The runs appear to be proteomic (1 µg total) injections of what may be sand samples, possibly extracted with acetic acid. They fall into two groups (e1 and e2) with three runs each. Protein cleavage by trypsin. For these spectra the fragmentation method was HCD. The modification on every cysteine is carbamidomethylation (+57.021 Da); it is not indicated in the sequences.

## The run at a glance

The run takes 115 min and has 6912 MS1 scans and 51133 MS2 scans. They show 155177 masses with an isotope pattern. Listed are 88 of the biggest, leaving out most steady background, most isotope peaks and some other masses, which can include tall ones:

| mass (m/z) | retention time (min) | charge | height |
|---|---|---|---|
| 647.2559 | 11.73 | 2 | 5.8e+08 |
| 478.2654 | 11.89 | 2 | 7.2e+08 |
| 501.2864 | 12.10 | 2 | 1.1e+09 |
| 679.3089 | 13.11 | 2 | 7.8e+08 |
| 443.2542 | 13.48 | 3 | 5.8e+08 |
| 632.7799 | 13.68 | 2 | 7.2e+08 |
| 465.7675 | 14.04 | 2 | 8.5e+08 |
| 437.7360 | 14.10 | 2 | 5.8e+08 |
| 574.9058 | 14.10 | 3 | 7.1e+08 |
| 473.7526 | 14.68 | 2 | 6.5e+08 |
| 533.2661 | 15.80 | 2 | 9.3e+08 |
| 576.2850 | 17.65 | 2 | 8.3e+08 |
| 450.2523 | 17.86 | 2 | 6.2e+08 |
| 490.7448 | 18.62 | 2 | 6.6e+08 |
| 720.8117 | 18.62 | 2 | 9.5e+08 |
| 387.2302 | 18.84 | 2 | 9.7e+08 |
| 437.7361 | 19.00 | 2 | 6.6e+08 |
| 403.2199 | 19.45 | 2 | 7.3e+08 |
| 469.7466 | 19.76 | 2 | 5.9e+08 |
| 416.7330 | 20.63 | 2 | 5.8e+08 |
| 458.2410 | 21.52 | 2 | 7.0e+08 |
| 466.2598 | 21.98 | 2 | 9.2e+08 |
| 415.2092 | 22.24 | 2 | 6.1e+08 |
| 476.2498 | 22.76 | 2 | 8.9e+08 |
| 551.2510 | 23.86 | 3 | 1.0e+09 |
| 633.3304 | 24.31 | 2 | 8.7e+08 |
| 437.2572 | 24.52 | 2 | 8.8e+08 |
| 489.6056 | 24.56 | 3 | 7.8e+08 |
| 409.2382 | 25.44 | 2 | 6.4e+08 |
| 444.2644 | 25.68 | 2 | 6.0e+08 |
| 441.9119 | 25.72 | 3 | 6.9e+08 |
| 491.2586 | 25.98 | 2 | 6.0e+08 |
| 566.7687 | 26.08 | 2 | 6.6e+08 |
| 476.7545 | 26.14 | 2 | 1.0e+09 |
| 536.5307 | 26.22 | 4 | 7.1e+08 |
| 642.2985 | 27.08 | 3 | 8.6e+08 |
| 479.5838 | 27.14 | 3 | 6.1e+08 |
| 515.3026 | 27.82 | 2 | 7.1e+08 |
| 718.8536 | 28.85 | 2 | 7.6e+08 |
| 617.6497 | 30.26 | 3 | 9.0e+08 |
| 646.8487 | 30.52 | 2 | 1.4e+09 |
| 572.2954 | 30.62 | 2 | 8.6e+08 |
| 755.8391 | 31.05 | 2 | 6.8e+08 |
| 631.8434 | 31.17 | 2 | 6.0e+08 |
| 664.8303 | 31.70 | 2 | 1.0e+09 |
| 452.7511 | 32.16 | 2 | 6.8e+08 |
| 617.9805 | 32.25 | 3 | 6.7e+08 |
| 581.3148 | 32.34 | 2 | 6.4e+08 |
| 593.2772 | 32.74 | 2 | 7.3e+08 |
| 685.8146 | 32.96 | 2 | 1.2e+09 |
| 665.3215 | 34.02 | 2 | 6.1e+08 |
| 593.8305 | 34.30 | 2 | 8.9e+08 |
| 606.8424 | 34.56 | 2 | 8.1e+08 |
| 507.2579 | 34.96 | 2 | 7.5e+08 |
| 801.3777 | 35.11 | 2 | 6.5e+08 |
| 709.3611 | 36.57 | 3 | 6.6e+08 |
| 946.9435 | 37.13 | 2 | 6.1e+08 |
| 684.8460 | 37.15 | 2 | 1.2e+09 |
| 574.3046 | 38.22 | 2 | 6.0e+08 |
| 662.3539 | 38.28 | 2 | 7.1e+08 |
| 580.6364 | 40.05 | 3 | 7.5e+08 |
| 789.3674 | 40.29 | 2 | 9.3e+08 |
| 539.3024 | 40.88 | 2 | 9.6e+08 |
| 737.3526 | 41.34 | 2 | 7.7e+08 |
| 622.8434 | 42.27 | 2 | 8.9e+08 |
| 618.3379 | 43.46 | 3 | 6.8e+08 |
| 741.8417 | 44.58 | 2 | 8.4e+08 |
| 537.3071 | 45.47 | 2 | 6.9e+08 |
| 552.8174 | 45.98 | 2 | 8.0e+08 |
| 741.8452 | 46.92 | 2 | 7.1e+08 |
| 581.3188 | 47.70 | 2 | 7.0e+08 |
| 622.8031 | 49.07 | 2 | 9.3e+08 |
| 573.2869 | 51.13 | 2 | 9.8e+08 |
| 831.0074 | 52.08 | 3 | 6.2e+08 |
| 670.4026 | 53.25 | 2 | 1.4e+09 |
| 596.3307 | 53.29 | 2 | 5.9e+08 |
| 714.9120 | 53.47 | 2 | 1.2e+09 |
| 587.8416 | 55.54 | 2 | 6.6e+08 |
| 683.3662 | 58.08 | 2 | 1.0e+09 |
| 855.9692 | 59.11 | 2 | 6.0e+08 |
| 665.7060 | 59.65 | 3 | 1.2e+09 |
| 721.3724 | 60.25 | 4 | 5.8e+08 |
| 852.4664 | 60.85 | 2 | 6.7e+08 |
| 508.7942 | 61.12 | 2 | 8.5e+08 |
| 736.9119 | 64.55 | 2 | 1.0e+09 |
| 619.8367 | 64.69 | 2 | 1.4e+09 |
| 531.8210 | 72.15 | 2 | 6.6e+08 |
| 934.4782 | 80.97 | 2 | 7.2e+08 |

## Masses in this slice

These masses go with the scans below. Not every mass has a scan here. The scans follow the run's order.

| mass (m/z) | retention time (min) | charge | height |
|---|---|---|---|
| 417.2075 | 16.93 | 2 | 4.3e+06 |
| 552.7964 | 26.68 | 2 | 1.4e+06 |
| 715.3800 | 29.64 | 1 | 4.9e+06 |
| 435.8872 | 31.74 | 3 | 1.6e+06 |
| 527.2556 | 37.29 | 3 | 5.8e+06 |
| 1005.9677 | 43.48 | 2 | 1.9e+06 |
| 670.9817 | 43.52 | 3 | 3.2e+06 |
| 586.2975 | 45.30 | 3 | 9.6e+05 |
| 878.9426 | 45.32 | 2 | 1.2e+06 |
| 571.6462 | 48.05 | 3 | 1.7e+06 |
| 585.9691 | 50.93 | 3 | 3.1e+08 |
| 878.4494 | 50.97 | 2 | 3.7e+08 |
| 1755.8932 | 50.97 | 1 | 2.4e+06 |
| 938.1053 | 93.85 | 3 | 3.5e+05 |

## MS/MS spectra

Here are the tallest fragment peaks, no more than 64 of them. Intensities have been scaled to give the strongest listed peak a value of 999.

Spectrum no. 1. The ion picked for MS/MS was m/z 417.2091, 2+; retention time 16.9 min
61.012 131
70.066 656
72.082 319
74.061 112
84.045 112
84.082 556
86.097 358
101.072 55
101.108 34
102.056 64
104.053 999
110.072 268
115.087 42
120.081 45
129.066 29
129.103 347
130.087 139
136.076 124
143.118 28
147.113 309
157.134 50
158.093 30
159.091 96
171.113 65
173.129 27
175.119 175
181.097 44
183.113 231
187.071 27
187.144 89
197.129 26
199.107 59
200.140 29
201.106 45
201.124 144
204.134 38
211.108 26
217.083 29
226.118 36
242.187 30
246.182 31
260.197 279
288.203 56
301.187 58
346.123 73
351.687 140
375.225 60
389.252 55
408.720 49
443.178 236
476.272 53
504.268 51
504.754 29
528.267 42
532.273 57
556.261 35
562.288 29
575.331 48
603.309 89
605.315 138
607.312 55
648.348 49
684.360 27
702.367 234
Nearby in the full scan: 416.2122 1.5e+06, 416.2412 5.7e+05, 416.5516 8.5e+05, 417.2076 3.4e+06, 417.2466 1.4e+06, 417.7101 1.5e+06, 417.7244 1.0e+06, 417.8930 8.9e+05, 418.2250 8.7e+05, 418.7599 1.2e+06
Assignments:
mz,ion
147.113,y1
260.197,y2
375.225,y3
504.268,y4
605.315,y5
702.367,y6
351.687,y6²⁺
129.103,y1-H2O
130.087,y1-NH3
242.187,y2-H2O
684.360,y6-H2O
201.106,a2
171.113,int(PT-CO)
181.097,int(PT-H2O)
199.107,int(PT)
346.123,int(TED)
443.178,int(PTED)
556.261,int(PTEDL)
70.066,imm(P)
74.061,imm(T)
84.045,imm(E-H2O)
84.082,imm(K-NH3)
86.097,imm(L/I)
101.108,imm(K)
102.056,imm(E)
104.053,imm(M)
Top hit: MPTEDLK - 99%

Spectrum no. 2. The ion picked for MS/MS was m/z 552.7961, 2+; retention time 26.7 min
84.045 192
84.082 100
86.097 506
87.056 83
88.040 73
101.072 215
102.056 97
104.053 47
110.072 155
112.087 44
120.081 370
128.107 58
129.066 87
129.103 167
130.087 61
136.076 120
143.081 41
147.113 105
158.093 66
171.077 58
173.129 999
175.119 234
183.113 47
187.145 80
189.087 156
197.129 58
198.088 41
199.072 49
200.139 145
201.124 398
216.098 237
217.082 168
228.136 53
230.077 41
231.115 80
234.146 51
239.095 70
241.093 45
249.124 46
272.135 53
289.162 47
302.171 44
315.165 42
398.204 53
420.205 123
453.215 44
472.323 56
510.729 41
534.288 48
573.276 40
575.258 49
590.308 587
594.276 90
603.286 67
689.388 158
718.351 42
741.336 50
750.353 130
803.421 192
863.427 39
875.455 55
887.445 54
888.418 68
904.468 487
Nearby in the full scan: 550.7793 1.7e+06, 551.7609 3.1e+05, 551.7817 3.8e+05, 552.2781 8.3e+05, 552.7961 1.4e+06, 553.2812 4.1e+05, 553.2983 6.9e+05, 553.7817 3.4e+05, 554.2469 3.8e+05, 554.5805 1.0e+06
Assignments:
mz,ion
175.119,y1
289.162,y2
420.205,y3
590.308,y5
803.421,y7
904.468,y8
201.124,b2
302.171,b3
158.093,y1-NH3
272.135,y2-NH3
887.445,y8-NH3
183.113,b2-H2O
398.204,b4-H2O
173.129,a2
198.088,int(TN-H2O)
216.098,int(TN)
315.165,int(VTN)
86.097,imm(L/I)
87.056,imm(N)
104.053,imm(M)
112.087,imm(R-NH3)
Top hit: TVTNVGLMNR - 99%

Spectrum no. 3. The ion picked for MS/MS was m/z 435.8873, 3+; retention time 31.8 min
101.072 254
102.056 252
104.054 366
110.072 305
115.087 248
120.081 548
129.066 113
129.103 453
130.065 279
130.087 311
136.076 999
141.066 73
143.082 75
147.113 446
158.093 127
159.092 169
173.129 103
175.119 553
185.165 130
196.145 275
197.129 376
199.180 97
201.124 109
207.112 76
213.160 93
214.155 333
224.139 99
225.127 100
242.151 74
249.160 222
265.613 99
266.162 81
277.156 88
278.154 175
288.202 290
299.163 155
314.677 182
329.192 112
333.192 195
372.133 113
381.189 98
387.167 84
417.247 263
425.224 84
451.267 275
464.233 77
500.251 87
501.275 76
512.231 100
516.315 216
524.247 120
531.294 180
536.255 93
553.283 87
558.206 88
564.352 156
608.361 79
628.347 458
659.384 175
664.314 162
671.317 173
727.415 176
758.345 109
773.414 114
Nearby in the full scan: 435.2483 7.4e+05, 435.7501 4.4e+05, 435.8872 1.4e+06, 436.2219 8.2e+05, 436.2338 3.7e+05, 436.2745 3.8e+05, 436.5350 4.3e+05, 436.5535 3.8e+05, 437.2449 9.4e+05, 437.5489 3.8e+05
Assignments:
mz,ion
147.113,y1
278.154,y2
425.224,y3
553.283,y4
266.162,b2
381.189,b3
512.231,b4
129.103,y1-H2O
130.087,y1-NH3
536.255,y4-NH3
664.314,y5-NH3
101.072,imm(Q)
104.054,imm(M)
110.072,imm(H)
120.081,imm(F)
Top hit: KHDMLQQFMK - 99%

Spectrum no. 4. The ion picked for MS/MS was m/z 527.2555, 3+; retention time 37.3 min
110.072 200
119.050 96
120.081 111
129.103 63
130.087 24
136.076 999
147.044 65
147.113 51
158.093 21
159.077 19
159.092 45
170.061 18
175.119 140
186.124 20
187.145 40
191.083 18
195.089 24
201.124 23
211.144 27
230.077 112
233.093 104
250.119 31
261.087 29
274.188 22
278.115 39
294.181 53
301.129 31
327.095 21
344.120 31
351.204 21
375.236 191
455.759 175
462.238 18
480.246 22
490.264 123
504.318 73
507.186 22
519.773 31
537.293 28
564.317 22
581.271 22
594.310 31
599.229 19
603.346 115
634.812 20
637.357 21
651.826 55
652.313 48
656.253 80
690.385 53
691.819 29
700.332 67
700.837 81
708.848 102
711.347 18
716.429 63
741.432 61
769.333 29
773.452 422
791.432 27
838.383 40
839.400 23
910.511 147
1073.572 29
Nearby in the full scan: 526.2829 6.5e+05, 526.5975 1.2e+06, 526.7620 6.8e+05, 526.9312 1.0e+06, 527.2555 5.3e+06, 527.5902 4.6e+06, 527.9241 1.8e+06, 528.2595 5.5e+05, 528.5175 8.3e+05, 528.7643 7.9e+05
Assignments:
mz,ion
175.119,y1
274.188,y2
375.236,y3
490.264,y4
603.346,y5
716.429,y6
773.452,y7
910.511,y8
455.759,y8²⁺
1073.572,y9
537.293,y9²⁺
594.310,y10²⁺
651.826,y11²⁺
708.848,y12²⁺
278.115,b2
507.186,b4
158.093,y1-NH3
700.332,y12-NH3²⁺
261.087,b2-NH3
250.119,a2
195.089,int(HG)
201.124,int(TV)
230.077,int(ND)
301.129,int(YH)
344.120,int(NDN)
110.072,imm(H)
136.076,imm(Y)
700.837,y12-NH3²⁺ M+1
Top hit: YNDNYHGLIDTVR - 99%

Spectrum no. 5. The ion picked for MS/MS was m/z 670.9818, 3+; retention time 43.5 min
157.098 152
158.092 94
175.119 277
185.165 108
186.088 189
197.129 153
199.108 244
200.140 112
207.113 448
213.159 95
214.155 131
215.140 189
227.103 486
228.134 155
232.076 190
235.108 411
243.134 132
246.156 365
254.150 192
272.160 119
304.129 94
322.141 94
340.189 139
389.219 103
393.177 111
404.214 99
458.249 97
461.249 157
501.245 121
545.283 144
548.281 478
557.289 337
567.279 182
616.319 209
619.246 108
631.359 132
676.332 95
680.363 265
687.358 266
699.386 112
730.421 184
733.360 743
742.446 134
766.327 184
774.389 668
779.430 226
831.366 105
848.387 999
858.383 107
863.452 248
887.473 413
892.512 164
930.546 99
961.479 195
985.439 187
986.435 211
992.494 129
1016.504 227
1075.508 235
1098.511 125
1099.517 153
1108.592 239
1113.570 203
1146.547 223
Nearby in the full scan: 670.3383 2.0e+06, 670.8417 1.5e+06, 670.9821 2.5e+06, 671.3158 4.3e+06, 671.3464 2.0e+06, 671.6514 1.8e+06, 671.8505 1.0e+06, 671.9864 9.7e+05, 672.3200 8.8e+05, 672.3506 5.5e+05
Assignments:
mz,ion
175.119,y1
246.156,y2
461.249,y4
548.281,y5
676.332,y6
733.360,y7
848.387,y8
961.479,y9
1075.508,y10
1146.547,y11
232.076,b2
619.246,b7
766.327,b8
158.092,y1-NH3
831.366,y8-NH3
Top hit: ACSTAAGFVANIDGQSTNAR - 99%

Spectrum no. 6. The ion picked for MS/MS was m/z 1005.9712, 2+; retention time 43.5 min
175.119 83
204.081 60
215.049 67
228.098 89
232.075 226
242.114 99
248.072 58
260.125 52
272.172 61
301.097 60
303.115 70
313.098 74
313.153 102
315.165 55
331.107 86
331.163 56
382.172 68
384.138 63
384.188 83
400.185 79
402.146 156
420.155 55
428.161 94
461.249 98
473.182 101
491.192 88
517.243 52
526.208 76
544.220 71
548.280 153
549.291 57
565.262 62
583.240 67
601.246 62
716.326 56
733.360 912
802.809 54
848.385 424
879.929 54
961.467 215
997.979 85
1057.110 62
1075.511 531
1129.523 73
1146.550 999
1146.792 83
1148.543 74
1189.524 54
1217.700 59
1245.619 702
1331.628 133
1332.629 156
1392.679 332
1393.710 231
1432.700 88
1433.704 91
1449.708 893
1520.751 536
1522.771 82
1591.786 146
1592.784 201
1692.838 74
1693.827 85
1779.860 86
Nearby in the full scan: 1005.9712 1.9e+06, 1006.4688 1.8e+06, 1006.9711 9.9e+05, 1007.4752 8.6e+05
The same neutral mass as scan 5, at another charge and at about the same time. The peaks in common include that scan's y1, y4, y5, y7, y8, y9, y10 and y11.
Assignments:
mz,ion
175.119,y1
461.249,y4
548.280,y5
733.360,y7
848.385,y8
961.467,y9
1075.511,y10
1146.550,y11
1245.619,y12
1392.679,y13
1449.708,y14
1520.751,y15
1591.786,y16
1692.838,y17
1779.860,y18
232.075,b2
420.155,b4
491.192,b5
716.326,y7-NH3
1129.523,y11-NH3
565.262,y11-NH3²⁺
301.097,b3-H2O
402.146,b4-H2O
473.182,b5-H2O
544.220,b6-H2O
601.246,b7-H2O
204.081,a2
242.114,int(STA-H2O)
248.072,int(CS)
260.125,int(STA)
331.163,int(STAA)
400.185,int(NIDG)
1592.784,y16 M+1
1693.827,y17 M+1
Top hit: ACSTAAGFVANIDGQSTNAR - 99%

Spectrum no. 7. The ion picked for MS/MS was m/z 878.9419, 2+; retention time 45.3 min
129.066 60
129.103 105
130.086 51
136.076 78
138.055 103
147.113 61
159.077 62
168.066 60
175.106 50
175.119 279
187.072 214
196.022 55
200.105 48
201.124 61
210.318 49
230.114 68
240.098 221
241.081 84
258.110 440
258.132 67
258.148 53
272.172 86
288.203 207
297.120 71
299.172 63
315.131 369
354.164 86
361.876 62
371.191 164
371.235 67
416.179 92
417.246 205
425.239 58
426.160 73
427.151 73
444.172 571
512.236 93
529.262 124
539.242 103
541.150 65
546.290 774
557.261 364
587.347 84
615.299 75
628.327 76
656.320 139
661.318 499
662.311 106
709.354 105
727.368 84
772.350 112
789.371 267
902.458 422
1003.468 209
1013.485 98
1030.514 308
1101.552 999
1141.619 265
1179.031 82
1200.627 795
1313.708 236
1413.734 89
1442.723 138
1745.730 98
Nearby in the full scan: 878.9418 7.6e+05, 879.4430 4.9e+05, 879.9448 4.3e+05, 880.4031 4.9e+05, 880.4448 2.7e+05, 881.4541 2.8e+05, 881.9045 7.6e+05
Assignments:
mz,ion
175.119,y1
288.203,y2
417.246,y3
546.290,y4
661.318,y5
789.371,y6
902.458,y7
1030.514,y8
1101.552,y9
1200.627,y10
1313.708,y11
187.072,b2
315.131,b3
444.172,b4
557.261,b5
656.320,b6
727.368,b7
529.262,y4-NH3
772.350,y6-NH3
1013.485,y8-NH3
297.120,b3-H2O
426.160,b4-H2O
427.151,b4-NH3
539.242,b5-H2O
709.354,b7-H2O
159.077,a2
416.179,a4
628.327,a6
200.105,int(AQ)
230.114,int(EQ-CO)
240.098,int(EQ-H2O)
258.110,int(EQ)
299.172,int(VAQ)
371.191,int(QEI)
Top hit: GEQEIVAQLQN[+0.9840]EEIR - 99%

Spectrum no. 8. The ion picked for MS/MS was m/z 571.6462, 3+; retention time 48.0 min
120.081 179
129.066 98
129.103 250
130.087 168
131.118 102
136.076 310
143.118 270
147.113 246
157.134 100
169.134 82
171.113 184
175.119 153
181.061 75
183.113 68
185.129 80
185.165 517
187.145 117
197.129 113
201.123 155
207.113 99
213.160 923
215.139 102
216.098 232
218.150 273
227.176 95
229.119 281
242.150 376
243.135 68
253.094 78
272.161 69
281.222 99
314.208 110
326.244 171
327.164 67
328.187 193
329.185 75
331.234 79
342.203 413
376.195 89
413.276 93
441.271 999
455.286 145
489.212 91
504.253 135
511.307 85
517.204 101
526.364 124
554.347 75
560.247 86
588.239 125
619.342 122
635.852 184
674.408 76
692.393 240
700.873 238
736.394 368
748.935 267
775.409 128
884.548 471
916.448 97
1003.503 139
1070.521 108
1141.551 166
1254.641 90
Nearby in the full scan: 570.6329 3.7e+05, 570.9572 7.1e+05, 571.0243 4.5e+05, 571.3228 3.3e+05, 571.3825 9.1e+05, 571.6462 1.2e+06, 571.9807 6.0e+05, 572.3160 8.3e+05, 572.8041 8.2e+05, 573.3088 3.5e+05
Assignments:
mz,ion
147.113,y1
218.150,y2
331.234,y3
674.408,y6
884.548,y8
511.307,y9²⁺
619.342,y11²⁺
700.873,y12²⁺
736.394,y13²⁺
129.066,b2
242.150,b3
129.103,y1-H2O
130.087,y1-NH3
201.123,y2-NH3
314.208,y3-NH3
517.204,int(YTDH)
136.076,imm(Y)
Top hit: AGLAYTDHPITLEIAK - 99%

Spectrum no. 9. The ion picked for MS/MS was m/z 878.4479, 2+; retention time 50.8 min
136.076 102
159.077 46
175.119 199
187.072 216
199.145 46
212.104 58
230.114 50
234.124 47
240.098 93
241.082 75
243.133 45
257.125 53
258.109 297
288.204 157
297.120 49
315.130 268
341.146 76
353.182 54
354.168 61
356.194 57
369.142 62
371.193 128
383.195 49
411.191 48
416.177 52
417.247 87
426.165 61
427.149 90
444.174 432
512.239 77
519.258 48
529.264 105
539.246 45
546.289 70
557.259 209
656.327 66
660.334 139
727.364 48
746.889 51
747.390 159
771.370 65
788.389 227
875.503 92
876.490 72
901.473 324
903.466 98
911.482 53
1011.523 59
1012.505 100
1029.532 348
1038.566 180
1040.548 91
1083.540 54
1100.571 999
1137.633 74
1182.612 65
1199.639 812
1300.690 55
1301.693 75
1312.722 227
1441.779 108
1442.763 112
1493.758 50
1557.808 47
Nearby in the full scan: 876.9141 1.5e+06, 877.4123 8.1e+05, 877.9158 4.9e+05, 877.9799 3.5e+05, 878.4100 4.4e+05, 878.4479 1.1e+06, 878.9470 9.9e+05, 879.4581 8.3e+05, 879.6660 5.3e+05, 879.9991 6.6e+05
Relative to scan 7, the neutral mass is about 0.99 Da lighter. Recurring here: that scan's b4, b5, b6, b7, y1, y2, y3 and y4. Shifted by that mass: that scan's y5 to 660.334, y6 to 788.389, y7 to 901.473, y8 to 1029.532, y9 to 1100.571.
Assignments:
mz,ion
175.119,y1
288.204,y2
417.247,y3
546.289,y4
660.334,y5
788.389,y6
901.473,y7
1029.532,y8
1100.571,y9
1199.639,y10
1312.722,y11
1441.779,y12
187.072,b2
315.130,b3
444.174,b4
557.259,b5
656.327,b6
727.364,b7
529.264,y4-NH3
771.370,y6-NH3
1011.523,y8-H2O
1012.505,y8-NH3
1083.540,y9-NH3
1182.612,y10-NH3
297.120,b3-H2O
426.165,b4-H2O
427.149,b4-NH3
539.246,b5-H2O
159.077,a2
416.177,a4
230.114,int(EQ-CO)
240.098,int(EQ-H2O)
243.133,int(EI)
258.109,int(EQ)
353.182,int(QEI-H2O)
356.194,int(LQN)
371.193,int(QEI)
Top hit: GEQEIVAQLQNEEIR - 99%

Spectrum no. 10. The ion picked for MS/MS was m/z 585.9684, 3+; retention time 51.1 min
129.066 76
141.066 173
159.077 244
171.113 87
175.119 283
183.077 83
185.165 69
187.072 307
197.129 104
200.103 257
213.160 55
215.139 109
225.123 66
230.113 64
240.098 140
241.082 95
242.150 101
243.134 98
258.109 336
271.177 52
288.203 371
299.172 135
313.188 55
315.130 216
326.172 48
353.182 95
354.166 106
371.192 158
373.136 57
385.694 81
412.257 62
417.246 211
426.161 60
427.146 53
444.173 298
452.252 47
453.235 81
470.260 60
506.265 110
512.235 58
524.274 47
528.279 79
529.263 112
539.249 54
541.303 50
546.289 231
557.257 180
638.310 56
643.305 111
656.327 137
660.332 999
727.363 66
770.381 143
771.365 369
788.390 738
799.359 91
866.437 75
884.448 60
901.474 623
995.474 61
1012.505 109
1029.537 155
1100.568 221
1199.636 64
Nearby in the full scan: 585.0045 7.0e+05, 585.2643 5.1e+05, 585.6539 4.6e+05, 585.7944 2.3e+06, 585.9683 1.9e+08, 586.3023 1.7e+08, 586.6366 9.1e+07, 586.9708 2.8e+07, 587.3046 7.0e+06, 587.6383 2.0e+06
Same neutral mass as scan 9, at another charge and at about the same time. Shared peaks include that scan's y3, y4, y5, y6, y7, y8, y9 and y10.
Assignments:
mz,ion
175.119,y1
288.203,y2
417.246,y3
546.289,y4
660.332,y5
788.390,y6
901.474,y7
1029.537,y8
1100.568,y9
1199.636,y10
187.072,b2
315.130,b3
444.173,b4
557.257,b5
656.327,b6
727.363,b7
271.177,y2-NH3
528.279,y4-H2O
529.263,y4-NH3
643.305,y5-NH3
770.381,y6-H2O
771.365,y6-NH3
385.694,y6-H2O²⁺
884.448,y7-NH3
1012.505,y8-NH3
506.265,y8-H2O²⁺
426.161,b4-H2O
427.146,b4-NH3
539.249,b5-H2O
638.310,b6-H2O
159.077,a2
171.113,int(VA)
185.165,int(IV-CO)
200.103,int(AQ)
213.160,int(IV)
215.139,int(EI-CO)
225.123,int(EI-H2O)
230.113,int(EQ-CO)
240.098,int(EQ-H2O)
242.150,int(QL)
243.134,int(EI)
258.109,int(EQ)
299.172,int(VAQ)
313.188,int(AQL)
353.182,int(QEI-H2O)
371.192,int(QEI)
373.136,int(NEE)
412.257,int(IVAQ)
470.260,int(QEIV)
Top hit: GEQEIVAQLQNEEIR - 99%

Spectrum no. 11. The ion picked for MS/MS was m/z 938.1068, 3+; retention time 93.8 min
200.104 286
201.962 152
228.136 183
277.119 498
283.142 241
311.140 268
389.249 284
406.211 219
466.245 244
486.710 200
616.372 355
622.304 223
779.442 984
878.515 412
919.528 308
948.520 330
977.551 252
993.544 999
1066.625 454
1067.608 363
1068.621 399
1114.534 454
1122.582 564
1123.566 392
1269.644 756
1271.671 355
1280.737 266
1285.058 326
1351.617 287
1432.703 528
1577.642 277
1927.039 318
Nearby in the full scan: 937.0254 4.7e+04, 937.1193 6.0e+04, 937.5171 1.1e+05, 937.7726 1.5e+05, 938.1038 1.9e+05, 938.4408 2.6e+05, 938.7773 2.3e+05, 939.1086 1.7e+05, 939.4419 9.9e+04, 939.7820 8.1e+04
Assignments:
mz,ion
389.249,y3
616.372,y5
779.442,y6
878.515,y7
993.544,y8
1122.582,y9
1269.644,y10
1432.703,y11
277.119,b2
200.104,int(AQ)
228.136,int(LN)
283.142,int(YF-CO)
311.140,int(YF)
Top hit: FELNDGGSCTVAQYFEDVYNITLR with an M+1 precursor - 90%

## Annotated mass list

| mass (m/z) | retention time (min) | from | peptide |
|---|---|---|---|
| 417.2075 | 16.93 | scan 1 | MPTEDLK |
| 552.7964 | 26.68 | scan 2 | TVTNVGLMNR |
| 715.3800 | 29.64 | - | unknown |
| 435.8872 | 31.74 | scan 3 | KHDMLQQFMK |
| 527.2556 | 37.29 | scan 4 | YNDNYHGLIDTVR |
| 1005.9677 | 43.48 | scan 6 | ACSTAAGFVANIDGQSTNAR |
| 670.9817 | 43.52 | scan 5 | ACSTAAGFVANIDGQSTNAR |
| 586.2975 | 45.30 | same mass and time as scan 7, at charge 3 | GEQEIVAQLQN[+0.9840]EEIR |
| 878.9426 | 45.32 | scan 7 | GEQEIVAQLQN[+0.9840]EEIR |
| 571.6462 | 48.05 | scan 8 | AGLAYTDHPITLEIAK |
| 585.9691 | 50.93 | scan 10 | GEQEIVAQLQNEEIR |
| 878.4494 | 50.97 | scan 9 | GEQEIVAQLQNEEIR |
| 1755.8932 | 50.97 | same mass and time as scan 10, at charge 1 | GEQEIVAQLQNEEIR |
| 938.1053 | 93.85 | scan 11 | FELNDGGSCTVAQYFEDVYNITLR with an M+1 precursor |